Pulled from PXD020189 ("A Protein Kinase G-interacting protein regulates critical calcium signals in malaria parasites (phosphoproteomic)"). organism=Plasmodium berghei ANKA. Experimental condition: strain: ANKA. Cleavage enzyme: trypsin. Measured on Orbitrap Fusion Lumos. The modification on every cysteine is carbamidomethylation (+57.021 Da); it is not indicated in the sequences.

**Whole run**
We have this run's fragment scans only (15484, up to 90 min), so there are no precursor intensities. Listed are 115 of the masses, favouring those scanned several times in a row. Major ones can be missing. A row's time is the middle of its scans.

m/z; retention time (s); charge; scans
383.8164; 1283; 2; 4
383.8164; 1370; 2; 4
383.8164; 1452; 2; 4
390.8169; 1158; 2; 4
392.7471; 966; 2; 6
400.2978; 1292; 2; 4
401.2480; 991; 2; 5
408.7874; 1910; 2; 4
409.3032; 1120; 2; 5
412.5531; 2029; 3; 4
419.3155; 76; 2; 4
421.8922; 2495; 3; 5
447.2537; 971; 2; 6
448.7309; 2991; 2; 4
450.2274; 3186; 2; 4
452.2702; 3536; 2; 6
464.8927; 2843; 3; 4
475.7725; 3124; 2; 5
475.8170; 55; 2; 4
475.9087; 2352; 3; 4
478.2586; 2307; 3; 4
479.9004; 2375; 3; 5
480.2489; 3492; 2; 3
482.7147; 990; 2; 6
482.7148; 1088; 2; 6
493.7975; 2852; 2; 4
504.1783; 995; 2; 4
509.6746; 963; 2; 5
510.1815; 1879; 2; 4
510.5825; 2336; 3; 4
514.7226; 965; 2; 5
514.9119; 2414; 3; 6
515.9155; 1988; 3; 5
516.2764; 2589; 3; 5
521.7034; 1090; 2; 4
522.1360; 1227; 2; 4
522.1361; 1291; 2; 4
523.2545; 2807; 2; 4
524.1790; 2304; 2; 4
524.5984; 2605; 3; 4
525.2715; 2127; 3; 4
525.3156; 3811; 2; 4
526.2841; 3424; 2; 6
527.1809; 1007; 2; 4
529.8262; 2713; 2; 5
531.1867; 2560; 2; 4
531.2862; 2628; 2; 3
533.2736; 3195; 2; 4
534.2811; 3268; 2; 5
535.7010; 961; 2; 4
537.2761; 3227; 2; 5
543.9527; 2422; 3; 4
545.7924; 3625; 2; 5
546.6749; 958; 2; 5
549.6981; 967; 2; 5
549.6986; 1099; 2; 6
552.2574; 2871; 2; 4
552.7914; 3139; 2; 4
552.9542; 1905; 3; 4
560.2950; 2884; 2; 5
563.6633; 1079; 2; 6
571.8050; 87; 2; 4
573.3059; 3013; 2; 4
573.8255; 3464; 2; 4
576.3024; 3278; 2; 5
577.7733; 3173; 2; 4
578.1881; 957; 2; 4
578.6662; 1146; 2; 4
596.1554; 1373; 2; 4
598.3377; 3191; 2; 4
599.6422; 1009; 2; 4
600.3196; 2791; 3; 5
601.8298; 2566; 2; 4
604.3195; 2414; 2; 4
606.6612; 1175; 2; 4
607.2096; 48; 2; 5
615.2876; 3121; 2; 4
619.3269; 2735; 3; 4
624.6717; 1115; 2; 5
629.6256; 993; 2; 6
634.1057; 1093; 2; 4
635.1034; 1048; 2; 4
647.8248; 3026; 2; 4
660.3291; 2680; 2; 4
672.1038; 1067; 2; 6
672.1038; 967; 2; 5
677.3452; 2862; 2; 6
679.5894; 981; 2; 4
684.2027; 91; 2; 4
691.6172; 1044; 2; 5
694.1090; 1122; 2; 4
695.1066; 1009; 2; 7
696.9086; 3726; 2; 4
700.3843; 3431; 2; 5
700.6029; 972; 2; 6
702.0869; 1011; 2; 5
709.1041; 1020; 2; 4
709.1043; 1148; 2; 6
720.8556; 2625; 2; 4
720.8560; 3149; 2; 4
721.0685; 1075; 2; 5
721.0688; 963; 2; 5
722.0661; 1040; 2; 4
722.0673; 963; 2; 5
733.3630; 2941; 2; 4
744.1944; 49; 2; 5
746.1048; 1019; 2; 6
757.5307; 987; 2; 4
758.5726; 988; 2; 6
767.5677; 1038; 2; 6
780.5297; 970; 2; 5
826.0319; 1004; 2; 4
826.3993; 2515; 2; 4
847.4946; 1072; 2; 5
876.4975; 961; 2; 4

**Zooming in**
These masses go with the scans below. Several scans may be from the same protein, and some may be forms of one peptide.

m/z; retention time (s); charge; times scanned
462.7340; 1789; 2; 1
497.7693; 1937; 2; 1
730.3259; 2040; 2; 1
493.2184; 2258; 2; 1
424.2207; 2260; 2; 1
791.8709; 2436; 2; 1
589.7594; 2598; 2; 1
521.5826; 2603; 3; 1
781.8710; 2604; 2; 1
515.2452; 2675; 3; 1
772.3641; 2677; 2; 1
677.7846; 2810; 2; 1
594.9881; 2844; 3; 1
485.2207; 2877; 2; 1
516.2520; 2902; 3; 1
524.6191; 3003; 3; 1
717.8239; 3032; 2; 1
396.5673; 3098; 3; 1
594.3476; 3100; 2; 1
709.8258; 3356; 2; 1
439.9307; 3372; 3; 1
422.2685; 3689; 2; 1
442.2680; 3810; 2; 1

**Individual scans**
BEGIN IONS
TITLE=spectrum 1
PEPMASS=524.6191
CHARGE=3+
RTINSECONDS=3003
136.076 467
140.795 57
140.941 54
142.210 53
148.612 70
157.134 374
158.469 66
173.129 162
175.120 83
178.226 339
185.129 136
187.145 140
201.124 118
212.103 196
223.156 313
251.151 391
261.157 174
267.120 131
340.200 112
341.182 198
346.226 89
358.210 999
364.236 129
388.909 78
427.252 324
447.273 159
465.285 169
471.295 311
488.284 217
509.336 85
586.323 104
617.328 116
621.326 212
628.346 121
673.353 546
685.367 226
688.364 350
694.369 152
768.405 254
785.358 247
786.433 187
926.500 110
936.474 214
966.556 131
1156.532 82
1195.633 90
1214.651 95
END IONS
Best candidate: HIITYGTLSDIPNK - 99%
Protein: Uncharacterized protein (PBANKA_1120100, A0A509AKU7)
Matched peaks: 136.076 imm(Y) | 173.129 int. LS-CO | 201.124 int. LS | 212.103 int. PN | 223.156 a2 | 251.151 b2 | 261.157 y2 | 340.200 y3-H2O | 341.182 y3-NH3 | 346.226 b3-H2O | 358.210 y3 | 364.236 b3 | 447.273 b4-H2O | 465.285 b4 | 471.295 y4 | 586.323 y5 | 628.346 b5 | 673.353 y6 | 685.367 b6 | 768.405 b7-H2O | 786.433 y7 | 926.500 y9-H2O | 1214.651 b11

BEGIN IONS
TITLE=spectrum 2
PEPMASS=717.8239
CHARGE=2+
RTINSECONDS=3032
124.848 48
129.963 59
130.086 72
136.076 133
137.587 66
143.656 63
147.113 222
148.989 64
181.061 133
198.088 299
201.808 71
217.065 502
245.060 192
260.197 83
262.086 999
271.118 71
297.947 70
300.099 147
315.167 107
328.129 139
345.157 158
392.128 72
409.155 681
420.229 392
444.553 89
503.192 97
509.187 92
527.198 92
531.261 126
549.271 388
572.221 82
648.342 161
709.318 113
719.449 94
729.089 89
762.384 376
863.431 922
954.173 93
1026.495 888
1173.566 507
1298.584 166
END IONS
Best candidate: M[Oxidation]NFYTNVECIK - 99%
Protein: Uncharacterized protein (PBANKA_1120100, A0A509AKU7)
Matched peaks: 130.086 y1-NH3 | 136.076 imm(Y) | 147.113 y1 | 198.088 b2-CH4SO | 245.060 b2-NH3 | 260.197 y2 | 262.086 b2 | 315.167 int. TNV | 345.157 b3-CH4SO | 392.128 b3-NH3 | 409.155 b3 | 420.229 y3 | 503.192 int. NVEC | 531.261 y4-H2O | 549.271 y4 | 572.221 b4 | 648.342 y5 | 709.318 precursor-NH3²⁺ | 762.384 y6 | 863.431 y7 | 1026.495 y8 | 1173.566 y9

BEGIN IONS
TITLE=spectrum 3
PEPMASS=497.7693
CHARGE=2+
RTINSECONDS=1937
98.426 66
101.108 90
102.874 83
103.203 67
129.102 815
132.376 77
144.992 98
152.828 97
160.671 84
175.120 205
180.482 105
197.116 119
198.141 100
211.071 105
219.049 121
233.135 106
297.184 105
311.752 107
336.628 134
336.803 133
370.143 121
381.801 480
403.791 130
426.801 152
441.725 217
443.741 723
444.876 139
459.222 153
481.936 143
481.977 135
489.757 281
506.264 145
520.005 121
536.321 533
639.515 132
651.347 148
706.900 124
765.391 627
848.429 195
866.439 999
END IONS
Best candidate: KTNDFTIR - 99%
Protein: Uncharacterized protein (PBANKA_1120100, A0A509AKU7)
Matched peaks: 101.108 a1 | 175.120 y1 | 459.222 b4 | 536.321 y4 | 651.347 y5 | 765.391 y6 | 848.429 y7-H2O | 866.439 y7

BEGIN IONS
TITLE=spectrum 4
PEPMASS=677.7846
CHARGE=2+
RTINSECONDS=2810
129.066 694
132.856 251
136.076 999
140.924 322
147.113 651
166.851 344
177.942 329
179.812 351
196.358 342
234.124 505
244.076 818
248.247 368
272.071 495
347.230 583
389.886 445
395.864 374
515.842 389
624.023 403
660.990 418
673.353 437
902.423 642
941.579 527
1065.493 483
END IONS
Best candidate: ECYDNYYSLK - 99%
Protein: Uncharacterized protein (PBANKA_1120100, A0A509AKU7)
Matched peaks: 136.076 imm(Y) | 147.113 y1 | 272.071 b2-H2O | 347.230 y3 | 673.353 y5 | 902.423 y7 | 1065.493 y8

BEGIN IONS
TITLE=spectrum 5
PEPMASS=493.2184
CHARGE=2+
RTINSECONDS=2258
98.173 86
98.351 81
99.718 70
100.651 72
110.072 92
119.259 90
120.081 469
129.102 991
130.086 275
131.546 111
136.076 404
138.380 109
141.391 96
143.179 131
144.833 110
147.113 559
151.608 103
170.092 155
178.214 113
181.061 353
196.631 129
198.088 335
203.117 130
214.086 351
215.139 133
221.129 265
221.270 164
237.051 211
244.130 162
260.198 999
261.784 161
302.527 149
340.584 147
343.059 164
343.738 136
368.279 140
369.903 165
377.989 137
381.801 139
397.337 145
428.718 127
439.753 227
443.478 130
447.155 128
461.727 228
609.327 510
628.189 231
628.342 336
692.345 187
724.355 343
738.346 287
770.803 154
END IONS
Best candidate: NM[Oxidation]DFSDIK - 99%
Protein: Uncharacterized protein (PBANKA_1120100, A0A509AKU7)
Matched peaks: 120.081 imm(F) | 129.102 y1-H2O | 130.086 y1-NH3 | 147.113 y1 | 198.088 b2-CH4SO | 260.198 y2 | 609.327 y5 | 724.355 y6

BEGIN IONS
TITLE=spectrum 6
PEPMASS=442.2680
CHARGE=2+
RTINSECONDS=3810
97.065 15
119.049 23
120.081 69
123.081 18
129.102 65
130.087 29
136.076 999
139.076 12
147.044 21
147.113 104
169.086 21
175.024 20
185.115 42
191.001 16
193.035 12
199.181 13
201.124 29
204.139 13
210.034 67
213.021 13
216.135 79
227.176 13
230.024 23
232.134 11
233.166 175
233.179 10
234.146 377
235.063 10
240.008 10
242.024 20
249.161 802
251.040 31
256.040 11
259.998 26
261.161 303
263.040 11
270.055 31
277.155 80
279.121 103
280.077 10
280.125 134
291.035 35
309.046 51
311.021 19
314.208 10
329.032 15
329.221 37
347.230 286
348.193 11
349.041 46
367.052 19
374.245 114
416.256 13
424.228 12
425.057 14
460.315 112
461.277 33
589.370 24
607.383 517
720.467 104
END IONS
Best candidate: YIFLLSK - 99%
Protein: Uncharacterized protein (PBANKA_1120100, A0A509AKU7)
Matched peaks: 120.081 imm(F) | 129.102 y1-H2O | 130.087 y1-NH3 | 136.076 imm(Y) | 147.113 y1 | 199.181 int. LL-CO | 201.124 int. LS | 216.135 y2-H2O | 227.176 int. LL | 233.166 int. IF-CO | 234.146 y2 | 249.161 a2 | 261.161 int. IF | 277.155 b2 | 314.208 int. LLS | 329.221 y3-H2O | 347.230 y3 | 374.245 int. IFL | 424.228 b3 | 460.315 y4 | 461.277 int. FLLS | 589.370 y5-H2O | 607.383 y5 | 720.467 y6

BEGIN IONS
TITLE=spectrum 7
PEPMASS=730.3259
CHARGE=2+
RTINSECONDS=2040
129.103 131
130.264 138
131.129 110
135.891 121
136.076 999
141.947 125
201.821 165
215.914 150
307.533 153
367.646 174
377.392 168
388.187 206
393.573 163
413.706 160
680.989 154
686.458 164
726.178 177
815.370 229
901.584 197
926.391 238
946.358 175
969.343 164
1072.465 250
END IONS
Best candidate: [Gln->pyro-Glu]-QLYEQDNHNSTK - 60%
Protein: Uncharacterized protein (PBANKA_1120100, A0A509AKU7), if the peptide is right
Matched peaks: 129.103 y1-H2O | 136.076 imm(Y) | 388.187 b3 | 815.370 y7 | 926.391 y8-NH3 | 1072.465 y9

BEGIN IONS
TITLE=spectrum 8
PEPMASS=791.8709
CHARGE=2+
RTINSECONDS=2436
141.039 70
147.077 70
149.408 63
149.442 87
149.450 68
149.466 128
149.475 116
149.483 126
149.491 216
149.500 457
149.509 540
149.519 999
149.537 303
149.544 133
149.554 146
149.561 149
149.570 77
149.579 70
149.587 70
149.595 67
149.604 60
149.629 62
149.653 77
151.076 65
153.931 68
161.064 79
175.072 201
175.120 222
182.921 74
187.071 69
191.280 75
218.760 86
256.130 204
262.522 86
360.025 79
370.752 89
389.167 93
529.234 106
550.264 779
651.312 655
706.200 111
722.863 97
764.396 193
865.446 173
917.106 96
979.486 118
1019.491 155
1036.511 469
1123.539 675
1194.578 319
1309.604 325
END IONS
Best candidate: SSVDASGNTITPYDR - 99%
Protein: Uncharacterized protein (PBANKA_1120100, A0A509AKU7)
Matched peaks: 147.077 a2 | 175.072 b2 | 175.120 y1 | 187.071 int. DA | 256.130 b3-H2O | 389.167 b4 | 550.264 y4 | 651.312 y5 | 764.396 y6 | 865.446 y7 | 979.486 y8 | 1019.491 y9-NH3 | 1036.511 y9 | 1123.539 y10 | 1194.578 y11 | 1309.604 y12

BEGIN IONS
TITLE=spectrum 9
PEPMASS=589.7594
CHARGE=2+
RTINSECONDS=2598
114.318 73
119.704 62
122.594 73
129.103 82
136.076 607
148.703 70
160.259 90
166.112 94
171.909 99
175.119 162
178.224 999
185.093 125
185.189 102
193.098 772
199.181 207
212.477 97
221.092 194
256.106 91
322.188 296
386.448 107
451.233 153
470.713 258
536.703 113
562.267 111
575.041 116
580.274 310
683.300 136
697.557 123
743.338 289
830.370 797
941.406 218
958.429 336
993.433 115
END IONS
Best candidate: GYQSYEEFR - 99%
Protein: Uncharacterized protein (PBANKA_1120100, A0A509AKU7)
Matched peaks: 136.076 imm(Y) | 175.119 y1 | 193.098 a2 | 221.092 b2 | 322.188 y2 | 451.233 y3 | 470.713 y7-H2O²⁺ | 562.267 y4-H2O | 580.274 y4 | 743.338 y5 | 830.370 y6 | 941.406 y7-NH3 | 958.429 y7

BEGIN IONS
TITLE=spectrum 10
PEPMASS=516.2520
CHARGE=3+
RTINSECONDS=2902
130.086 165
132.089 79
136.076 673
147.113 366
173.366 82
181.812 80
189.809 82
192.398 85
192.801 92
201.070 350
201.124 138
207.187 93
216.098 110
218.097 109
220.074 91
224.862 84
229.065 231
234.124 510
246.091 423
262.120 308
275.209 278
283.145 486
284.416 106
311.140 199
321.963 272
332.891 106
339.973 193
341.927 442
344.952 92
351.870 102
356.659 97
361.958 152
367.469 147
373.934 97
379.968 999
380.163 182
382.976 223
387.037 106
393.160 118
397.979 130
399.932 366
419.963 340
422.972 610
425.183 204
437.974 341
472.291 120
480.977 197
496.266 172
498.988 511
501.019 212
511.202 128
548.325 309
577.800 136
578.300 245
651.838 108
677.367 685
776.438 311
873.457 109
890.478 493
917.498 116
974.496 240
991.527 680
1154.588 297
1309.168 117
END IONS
Best candidate: MNFYTNVECIKK - 99%
Protein: Uncharacterized protein (PBANKA_1120100, A0A509AKU7)
Matched peaks: 130.086 y1-NH3 | 136.076 imm(Y) | 147.113 y1 | 218.097 a2 | 229.065 b2-NH3 | 246.091 b2 | 275.209 y2 | 393.160 b3 | 425.183 int. NFY | 496.266 y8²⁺ | 548.325 y4 | 577.800 y9²⁺ | 677.367 y5 | 776.438 y6 | 873.457 y7-NH3 | 890.478 y7 | 974.496 y8-NH3 | 991.527 y8 | 1154.588 y9

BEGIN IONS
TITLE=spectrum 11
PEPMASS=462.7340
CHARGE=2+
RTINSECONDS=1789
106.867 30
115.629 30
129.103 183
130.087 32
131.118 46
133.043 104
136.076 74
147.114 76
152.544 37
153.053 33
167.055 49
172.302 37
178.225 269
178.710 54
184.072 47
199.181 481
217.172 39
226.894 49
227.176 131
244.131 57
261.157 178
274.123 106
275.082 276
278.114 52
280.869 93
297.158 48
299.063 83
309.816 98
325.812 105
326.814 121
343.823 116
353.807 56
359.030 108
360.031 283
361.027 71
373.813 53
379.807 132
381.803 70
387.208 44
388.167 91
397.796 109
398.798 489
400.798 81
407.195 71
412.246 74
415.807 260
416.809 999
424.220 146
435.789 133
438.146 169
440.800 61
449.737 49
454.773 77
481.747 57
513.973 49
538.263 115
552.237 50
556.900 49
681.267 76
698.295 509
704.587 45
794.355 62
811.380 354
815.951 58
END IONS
Best candidate: ILCNYNK - 99%
Protein: Uncharacterized protein (PBANKA_1120100, A0A509AKU7)
Matched peaks: 129.103 y1-H2O | 130.087 y1-NH3 | 133.043 imm(C(cam)) | 136.076 imm(Y) | 147.114 y1 | 199.181 a2 | 227.176 b2 | 244.131 y2-NH3 | 261.157 y2 | 387.208 b3 | 388.167 int. LCN | 407.195 y3-NH3 | 424.220 y3 | 438.146 int. CNY | 538.263 y4 | 681.267 y5-NH3 | 698.295 y5 | 794.355 y6-NH3 | 811.380 y6

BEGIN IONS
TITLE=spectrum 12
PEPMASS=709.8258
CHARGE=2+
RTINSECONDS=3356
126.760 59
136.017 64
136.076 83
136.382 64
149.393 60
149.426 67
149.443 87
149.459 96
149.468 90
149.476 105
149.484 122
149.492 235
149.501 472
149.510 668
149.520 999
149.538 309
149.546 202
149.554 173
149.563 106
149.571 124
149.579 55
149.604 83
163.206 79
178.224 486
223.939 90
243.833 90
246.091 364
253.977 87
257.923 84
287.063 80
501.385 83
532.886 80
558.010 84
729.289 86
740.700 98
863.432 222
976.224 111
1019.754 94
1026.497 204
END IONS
Compared with scan 2, this peptide measures about 16.00 Da lighter. Recurring here: scan 2's y7 and y8. Moved by the same mass: that scan's b2 to 246.091.
Best candidate: MNFYTNVECIK - 90%
Protein: Uncharacterized protein (PBANKA_1120100, A0A509AKU7)
Matched peaks: 136.076 imm(Y) | 246.091 b2 | 863.432 y7 | 1026.497 y8

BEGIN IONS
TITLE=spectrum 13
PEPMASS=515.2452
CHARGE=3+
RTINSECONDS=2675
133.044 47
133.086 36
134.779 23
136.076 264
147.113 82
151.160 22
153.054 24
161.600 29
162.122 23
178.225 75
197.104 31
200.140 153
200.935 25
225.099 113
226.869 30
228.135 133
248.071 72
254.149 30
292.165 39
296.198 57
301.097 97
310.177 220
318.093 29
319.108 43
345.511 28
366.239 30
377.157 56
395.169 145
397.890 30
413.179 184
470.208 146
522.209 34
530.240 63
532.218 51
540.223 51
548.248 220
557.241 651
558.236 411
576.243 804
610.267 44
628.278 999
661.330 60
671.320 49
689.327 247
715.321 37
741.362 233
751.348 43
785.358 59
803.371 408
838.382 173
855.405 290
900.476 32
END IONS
Best candidate: HSSTYINIASCYK - 99%
Protein: Uncharacterized protein (PBANKA_1120100, A0A509AKU7)
Matched peaks: 133.044 imm(C(cam)) | 136.076 imm(Y) | 147.113 y1 | 197.104 a2 | 200.140 int. IN-CO | 225.099 b2 | 228.135 int. IN | 248.071 int. SC | 292.165 y2-H2O | 301.097 int. ASC-H2O | 310.177 y2 | 319.108 int. ASC | 395.169 b4-H2O | 413.179 b4 | 470.208 y3 | 548.248 a5 | 557.241 y4 | 558.236 b5-H2O | 576.243 b5 | 610.267 y5-H2O | 628.278 y5 | 661.330 a6 | 671.320 b6-H2O | 689.327 b6 | 741.362 y6 | 785.358 b7-H2O | 803.371 b7 | 838.382 y7-NH3 | 855.405 y7

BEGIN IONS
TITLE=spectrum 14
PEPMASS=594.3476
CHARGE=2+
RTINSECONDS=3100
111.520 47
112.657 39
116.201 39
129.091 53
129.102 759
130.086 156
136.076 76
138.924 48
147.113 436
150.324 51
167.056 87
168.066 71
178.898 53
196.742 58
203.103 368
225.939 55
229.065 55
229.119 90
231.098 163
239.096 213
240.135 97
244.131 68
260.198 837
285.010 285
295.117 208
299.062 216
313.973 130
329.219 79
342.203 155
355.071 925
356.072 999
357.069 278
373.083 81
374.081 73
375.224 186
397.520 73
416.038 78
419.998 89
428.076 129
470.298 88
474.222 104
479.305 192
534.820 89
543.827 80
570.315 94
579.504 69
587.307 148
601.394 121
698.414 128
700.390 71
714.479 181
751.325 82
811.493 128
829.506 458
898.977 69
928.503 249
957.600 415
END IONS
Best candidate: TEKDILLDIK - 99%
Protein: Uncharacterized protein (PBANKA_1120100, A0A509AKU7)
Matched peaks: 129.102 y1-H2O | 130.086 y1-NH3 | 147.113 y1 | 203.103 a2 | 229.119 int. DI | 231.098 b2 | 244.131 int. KD | 260.198 y2 | 342.203 int. DIL | 375.224 y3 | 470.298 y4-H2O | 474.222 b4 | 479.305 y8²⁺ | 534.820 y9-H2O²⁺ | 543.827 y9²⁺ | 587.307 b5 | 601.394 y5 | 700.390 b6 | 714.479 y6 | 811.493 y7-H2O | 829.506 y7 | 928.503 b8 | 957.600 y8

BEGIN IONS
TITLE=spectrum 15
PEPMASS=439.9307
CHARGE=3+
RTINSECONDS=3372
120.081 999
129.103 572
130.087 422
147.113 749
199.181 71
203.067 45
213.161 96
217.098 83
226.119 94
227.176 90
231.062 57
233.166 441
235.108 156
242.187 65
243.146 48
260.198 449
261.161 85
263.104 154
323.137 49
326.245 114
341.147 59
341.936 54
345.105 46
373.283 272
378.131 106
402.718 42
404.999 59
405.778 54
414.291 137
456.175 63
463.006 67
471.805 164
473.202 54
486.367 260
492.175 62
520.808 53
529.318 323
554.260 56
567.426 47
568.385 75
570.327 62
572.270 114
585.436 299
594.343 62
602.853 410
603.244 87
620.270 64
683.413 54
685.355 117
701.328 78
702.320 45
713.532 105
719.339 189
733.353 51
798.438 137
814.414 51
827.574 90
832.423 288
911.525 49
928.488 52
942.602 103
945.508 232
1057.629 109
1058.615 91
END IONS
Best candidate: IFDDNKVILLK - 99%
Protein: Uncharacterized protein (PBANKA_1120100, A0A509AKU7)
Matched peaks: 120.081 imm(F) | 129.103 y1-H2O | 130.087 y1-NH3 | 147.113 y1 | 199.181 int. IL-CO | 203.067 int. DD-CO | 213.161 int. VI | 227.176 int. IL | 231.062 int. DD | 233.166 a2 | 235.108 int. FD-CO | 242.187 y2-H2O | 243.146 int. NK | 260.198 y2 | 261.161 b2 | 263.104 int. FD | 326.245 int. VIL | 345.105 int. DDN | 373.283 y3 | 378.131 int. FDD | 405.778 y7-NH3²⁺ | 414.291 y7²⁺ | 471.805 y8²⁺ | 473.202 b4-H2O | 486.367 y4 | 492.175 int. FDDN | 520.808 y9-NH3²⁺ | 529.318 y9²⁺ | 585.436 y5 | 594.343 y10-NH3²⁺ | 602.853 y10²⁺ | 713.532 y6 | 733.353 b6 | 814.414 b7-H2O | 827.574 y7 | 832.423 b7 | 928.488 b8-NH3 | 942.602 y8 | 945.508 b8 | 1057.629 y9

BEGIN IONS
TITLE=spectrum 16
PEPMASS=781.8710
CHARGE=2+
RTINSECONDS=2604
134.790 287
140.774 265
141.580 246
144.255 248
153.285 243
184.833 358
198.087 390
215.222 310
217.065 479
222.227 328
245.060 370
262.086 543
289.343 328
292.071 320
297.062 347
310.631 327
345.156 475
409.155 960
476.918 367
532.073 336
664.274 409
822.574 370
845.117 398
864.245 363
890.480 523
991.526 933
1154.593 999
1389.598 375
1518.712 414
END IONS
Relative to scan 10, this peptide measures about 15.99 Da heavier. Recurring here: that scan's y7, y8 and y9. Moved by the same mass: scan 10's b2 to 262.086, b3 to 409.155.
Best candidate: M[Oxidation]NFYTNVECIKK - 90%
Protein: Uncharacterized protein (PBANKA_1120100, A0A509AKU7)
Matched peaks: 198.087 b2-CH4SO | 245.060 b2-NH3 | 262.086 b2 | 345.156 b3-CH4SO | 409.155 b3 | 890.480 y7 | 991.526 y8 | 1154.593 y9

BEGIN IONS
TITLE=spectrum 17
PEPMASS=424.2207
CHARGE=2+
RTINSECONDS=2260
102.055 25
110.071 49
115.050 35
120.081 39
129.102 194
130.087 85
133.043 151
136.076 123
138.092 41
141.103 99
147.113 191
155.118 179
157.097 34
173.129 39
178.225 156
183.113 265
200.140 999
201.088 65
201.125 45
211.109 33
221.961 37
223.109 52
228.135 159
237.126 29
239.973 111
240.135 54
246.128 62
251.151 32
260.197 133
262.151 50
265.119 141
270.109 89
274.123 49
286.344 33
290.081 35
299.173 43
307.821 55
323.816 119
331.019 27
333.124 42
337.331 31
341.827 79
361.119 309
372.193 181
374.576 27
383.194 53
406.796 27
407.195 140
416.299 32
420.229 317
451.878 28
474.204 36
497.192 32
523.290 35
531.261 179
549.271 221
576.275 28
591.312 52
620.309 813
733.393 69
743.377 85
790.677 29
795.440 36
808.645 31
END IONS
Best candidate: NLAECLK - 99%
Protein: Uncharacterized protein (PBANKA_1120100, A0A509AKU7)
Matched peaks: 102.055 imm(E) | 129.102 y1-H2O | 130.087 y1-NH3 | 133.043 imm(C(cam)) | 147.113 y1 | 200.140 a2 | 201.088 int. AE | 211.109 b2-NH3 | 228.135 b2 | 246.128 int. CL-CO | 260.197 y2 | 274.123 int. CL | 290.081 int. EC | 299.173 b3 | 361.119 int. AEC | 420.229 y3 | 474.204 int. LAEC | 531.261 y4-H2O | 549.271 y4 | 620.309 y5 | 733.393 y6

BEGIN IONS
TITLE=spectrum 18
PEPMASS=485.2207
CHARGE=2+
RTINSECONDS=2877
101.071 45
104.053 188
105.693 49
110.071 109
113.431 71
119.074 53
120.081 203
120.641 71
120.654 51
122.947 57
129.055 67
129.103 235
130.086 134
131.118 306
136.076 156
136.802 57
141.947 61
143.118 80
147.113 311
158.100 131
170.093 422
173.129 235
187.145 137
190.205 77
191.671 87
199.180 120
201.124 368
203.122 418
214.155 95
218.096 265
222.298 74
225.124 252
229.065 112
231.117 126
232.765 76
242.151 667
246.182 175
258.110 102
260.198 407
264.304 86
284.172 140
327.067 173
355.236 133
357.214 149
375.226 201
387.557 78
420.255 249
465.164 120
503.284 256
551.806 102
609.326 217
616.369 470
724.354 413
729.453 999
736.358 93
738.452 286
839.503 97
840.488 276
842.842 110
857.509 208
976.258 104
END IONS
Against scan 5, the neutral mass is about 16.00 Da lighter. Recurring here: scan 5's y1, y2, y5 and y6.
Best candidate: NMDFSDIK - 98%
Protein: Uncharacterized protein (PBANKA_1120100, A0A509AKU7)
Matched peaks: 104.053 imm(M) | 120.081 imm(F) | 129.103 y1-H2O | 130.086 y1-NH3 | 147.113 y1 | 218.096 a2 | 229.065 b2-NH3 | 260.198 y2 | 357.214 y3-H2O | 375.226 y3 | 465.164 int. DFSD | 609.326 y5 | 724.354 y6
Likely also present: IQIIQEVK (2+), giving 242.151 b2 | 246.182 y2 | 355.236 b3 | 503.284 y4 | 616.369 y5 | 729.453 y6 | 857.509 y7

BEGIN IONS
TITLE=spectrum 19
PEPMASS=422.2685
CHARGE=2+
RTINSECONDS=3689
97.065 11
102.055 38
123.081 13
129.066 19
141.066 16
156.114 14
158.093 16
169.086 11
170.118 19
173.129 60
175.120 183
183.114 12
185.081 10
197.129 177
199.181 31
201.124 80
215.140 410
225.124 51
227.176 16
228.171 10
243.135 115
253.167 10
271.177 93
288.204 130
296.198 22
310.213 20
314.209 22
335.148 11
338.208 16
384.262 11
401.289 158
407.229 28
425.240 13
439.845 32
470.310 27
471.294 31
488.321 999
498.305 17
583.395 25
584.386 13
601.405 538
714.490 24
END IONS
Best candidate: ELISLLR - 99%
Protein: Uncharacterized protein (PBANKA_1120100, A0A509AKU7)
Matched peaks: 102.055 a1 | 158.093 y1-NH3 | 173.129 int. IS-CO | 175.120 y1 | 183.114 int. IS-H2O | 199.181 int. LI-CO | 201.124 int. IS | 215.140 a2 | 225.124 b2-H2O | 227.176 int. LI | 243.135 b2 | 271.177 y2-NH3 | 288.204 y2 | 296.198 int. LIS-H2O | 314.209 int. LIS | 338.208 b3-H2O | 384.262 y3-NH3 | 401.289 y3 | 425.240 b4-H2O | 470.310 y4-H2O | 471.294 y4-NH3 | 488.321 y4 | 583.395 y5-H2O | 601.405 y5 | 714.490 y6

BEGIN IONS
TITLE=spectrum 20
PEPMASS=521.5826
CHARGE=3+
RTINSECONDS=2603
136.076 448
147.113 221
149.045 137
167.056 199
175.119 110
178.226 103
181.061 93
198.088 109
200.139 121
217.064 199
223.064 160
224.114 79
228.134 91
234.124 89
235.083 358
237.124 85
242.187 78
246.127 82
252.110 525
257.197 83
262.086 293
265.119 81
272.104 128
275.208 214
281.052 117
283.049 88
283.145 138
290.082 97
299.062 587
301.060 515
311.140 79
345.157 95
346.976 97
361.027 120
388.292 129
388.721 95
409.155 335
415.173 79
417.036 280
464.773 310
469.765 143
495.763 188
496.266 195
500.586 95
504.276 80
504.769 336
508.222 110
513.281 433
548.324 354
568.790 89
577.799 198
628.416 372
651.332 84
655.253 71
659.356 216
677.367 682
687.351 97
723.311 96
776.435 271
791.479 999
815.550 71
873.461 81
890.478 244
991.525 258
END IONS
The same neutral mass as scan 16, in a different charge state and at about the same time. Shared peaks include scan 16's b2, b3, y7 and y8.
Best candidate: M[Oxidation]NFYTNVECIKK - 99%
Protein: Uncharacterized protein (PBANKA_1120100, A0A509AKU7)
Matched peaks: 136.076 imm(Y) | 147.113 y1 | 198.088 b2-CH4SO | 257.197 y2-H2O | 262.086 b2 | 275.208 y2 | 345.157 b3-CH4SO | 388.292 y3 | 388.721 y6²⁺ | 409.155 b3 | 496.266 y8²⁺ | 508.222 b4-CH4SO | 548.324 y4 | 568.790 y9-H2O²⁺ | 577.799 y9²⁺ | 651.332 y10²⁺ | 655.253 b5-H2O | 659.356 y5-H2O | 677.367 y5 | 723.311 b6-CH4SO | 776.435 y6 | 890.478 y7 | 991.525 y8

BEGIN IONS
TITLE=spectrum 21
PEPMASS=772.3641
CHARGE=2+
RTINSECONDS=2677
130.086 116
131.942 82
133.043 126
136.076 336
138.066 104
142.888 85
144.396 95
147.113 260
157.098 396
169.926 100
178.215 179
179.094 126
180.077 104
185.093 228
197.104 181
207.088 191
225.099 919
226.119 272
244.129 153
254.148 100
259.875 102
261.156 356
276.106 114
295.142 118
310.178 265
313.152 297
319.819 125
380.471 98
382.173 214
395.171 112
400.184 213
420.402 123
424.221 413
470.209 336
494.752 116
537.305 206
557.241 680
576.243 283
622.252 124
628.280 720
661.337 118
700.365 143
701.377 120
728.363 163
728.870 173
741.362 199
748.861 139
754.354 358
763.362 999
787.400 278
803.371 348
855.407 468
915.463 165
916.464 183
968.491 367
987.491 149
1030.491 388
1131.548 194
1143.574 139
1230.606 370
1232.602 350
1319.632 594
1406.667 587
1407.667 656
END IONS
The same neutral mass as scan 13, in a different charge state and at about the same time. The peaks in common include that scan's b7, y1, y2, y3, y4, y5, y6 and y7.
Best candidate: HSSTYINIASCYK - 99%
Protein: Uncharacterized protein (PBANKA_1120100, A0A509AKU7)
Matched peaks: 130.086 y1-NH3 | 133.043 imm(C(cam)) | 136.076 imm(Y) | 147.113 y1 | 197.104 a2 | 207.088 b2-H2O | 225.099 b2 | 310.178 y2 | 395.171 b4-H2O | 470.209 y3 | 557.241 y4 | 576.243 b5 | 628.280 y5 | 741.362 y6 | 763.362 precursor-H2O²⁺ | 803.371 b7 | 855.407 y7 | 968.491 y8 | 987.491 b9 | 1131.548 y9 | 1232.602 y10 | 1319.632 y11 | 1406.667 y12 | 1407.667 y12 M+1

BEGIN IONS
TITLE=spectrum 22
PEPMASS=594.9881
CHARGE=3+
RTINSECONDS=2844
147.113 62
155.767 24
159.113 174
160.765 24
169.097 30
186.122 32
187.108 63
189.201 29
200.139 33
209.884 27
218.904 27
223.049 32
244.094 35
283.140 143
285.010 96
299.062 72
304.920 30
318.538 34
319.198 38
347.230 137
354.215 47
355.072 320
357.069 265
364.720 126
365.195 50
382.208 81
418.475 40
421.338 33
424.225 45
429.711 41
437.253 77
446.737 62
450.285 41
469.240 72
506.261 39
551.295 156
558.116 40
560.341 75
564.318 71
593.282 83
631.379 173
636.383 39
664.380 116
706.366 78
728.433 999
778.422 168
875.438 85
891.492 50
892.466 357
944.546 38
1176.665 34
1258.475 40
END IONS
Best candidate: SVIHNINNYPANVSIK - 99%
Protein: Uncharacterized protein (PBANKA_1120100, A0A509AKU7)
Matched peaks: 147.113 y1 | 159.113 a2 | 169.097 b2-H2O | 187.108 b2 | 283.140 int. PAN | 347.230 y3 | 364.720 y7²⁺ | 365.195 int. IHN | 382.208 int. PANV | 437.253 b4 | 446.737 b8²⁺ | 469.240 int. PANVS | 551.295 b5 | 560.341 y5 | 631.379 y6 | 636.383 a6 | 664.380 b6 | 728.433 y7 | 778.422 b7 | 875.438 b8-NH3 | 891.492 y8 | 892.466 b8

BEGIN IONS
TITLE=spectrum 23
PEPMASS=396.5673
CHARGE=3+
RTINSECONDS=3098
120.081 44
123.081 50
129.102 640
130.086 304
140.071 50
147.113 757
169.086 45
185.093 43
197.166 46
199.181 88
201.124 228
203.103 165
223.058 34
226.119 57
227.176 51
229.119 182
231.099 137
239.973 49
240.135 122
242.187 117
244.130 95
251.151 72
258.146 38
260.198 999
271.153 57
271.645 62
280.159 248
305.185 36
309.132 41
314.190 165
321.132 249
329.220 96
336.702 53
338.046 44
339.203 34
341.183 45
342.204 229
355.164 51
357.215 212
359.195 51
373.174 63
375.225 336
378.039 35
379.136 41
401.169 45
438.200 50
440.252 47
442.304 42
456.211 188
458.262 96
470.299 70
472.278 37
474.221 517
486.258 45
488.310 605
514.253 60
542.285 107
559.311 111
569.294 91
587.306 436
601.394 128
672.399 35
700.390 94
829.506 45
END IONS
Same neutral mass as scan 14, at another charge and at about the same time. Shared peaks include scan 14's b4, b5, b6, y1, y2, y3, y5 and y7.
Best candidate: TEKDILLDIK - 99%
Protein: Uncharacterized protein (PBANKA_1120100, A0A509AKU7)
Matched peaks: 129.102 y1-H2O | 130.086 y1-NH3 | 147.113 y1 | 199.181 int. IL-CO | 201.124 int. DI-CO | 203.103 a2 | 227.176 int. IL | 229.119 int. DI | 231.099 b2 | 240.135 int. EK-H2O | 242.187 y2-H2O | 244.130 int. KD | 258.146 int. EK | 260.198 y2 | 341.183 b3-H2O | 342.204 int. DIL | 355.164 int. EKD-H2O | 357.215 y3-H2O | 359.195 b3 | 373.174 int. EKD | 375.225 y3 | 456.211 b4-H2O | 470.299 y4-H2O | 474.221 b4 | 486.258 int. EKDI | 488.310 y4 | 559.311 a5 | 569.294 b5-H2O | 587.306 b5 | 601.394 y5 | 672.399 a6 | 700.390 b6 | 829.506 y7

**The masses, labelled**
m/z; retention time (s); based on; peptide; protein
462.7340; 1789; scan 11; ILCNYNK; Uncharacterized protein (A0A509AKU7)
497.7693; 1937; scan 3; KTNDFTIR; Uncharacterized protein (A0A509AKU7)
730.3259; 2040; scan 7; [Gln->pyro-Glu]-QLYEQDNHNSTK (uncertain); Uncharacterized protein (A0A509AKU7), if the peptide is right
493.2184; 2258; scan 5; NM[Oxidation]DFSDIK; Uncharacterized protein (A0A509AKU7)
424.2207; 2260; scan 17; NLAECLK; Uncharacterized protein (A0A509AKU7)
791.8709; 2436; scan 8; SSVDASGNTITPYDR; Uncharacterized protein (A0A509AKU7)
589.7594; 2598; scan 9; GYQSYEEFR; Uncharacterized protein (A0A509AKU7)
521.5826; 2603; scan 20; M[Oxidation]NFYTNVECIKK; Uncharacterized protein (A0A509AKU7)
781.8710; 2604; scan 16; M[Oxidation]NFYTNVECIKK; Uncharacterized protein (A0A509AKU7)
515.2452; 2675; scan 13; HSSTYINIASCYK; Uncharacterized protein (A0A509AKU7)
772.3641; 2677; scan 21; HSSTYINIASCYK; Uncharacterized protein (A0A509AKU7)
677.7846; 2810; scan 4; ECYDNYYSLK; Uncharacterized protein (A0A509AKU7)
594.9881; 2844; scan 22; SVIHNINNYPANVSIK; Uncharacterized protein (A0A509AKU7)
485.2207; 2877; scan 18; NMDFSDIK; Uncharacterized protein (A0A509AKU7)
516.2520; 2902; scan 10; MNFYTNVECIKK; Uncharacterized protein (A0A509AKU7)
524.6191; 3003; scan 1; HIITYGTLSDIPNK; Uncharacterized protein (A0A509AKU7)
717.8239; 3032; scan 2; M[Oxidation]NFYTNVECIK; Uncharacterized protein (A0A509AKU7)
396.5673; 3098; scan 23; TEKDILLDIK; Uncharacterized protein (A0A509AKU7)
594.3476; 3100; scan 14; TEKDILLDIK; Uncharacterized protein (A0A509AKU7)
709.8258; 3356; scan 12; MNFYTNVECIK; Uncharacterized protein (A0A509AKU7)
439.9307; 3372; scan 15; IFDDNKVILLK; Uncharacterized protein (A0A509AKU7)
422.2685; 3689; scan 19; ELISLLR; Uncharacterized protein (A0A509AKU7)
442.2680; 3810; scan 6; YIFLLSK; Uncharacterized protein (A0A509AKU7)

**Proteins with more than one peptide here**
- Scans 1, 2, 3, 4, 5, 6, 8, 9, 10, 11, 12, 13, 14, 15, 16, 17, 18, 19, 20, 21, 22 and 23: 16 peptides of Uncharacterized protein (PBANKA_1120100, A0A509AKU7). These scans cover residues 367-375, 427-434, 455-469, 568-590, 619-638, 676-695, 769-775, 799-806, 810-820, 852-870 and 899-912 of its 1292 residues. Scan 7 may belong here too.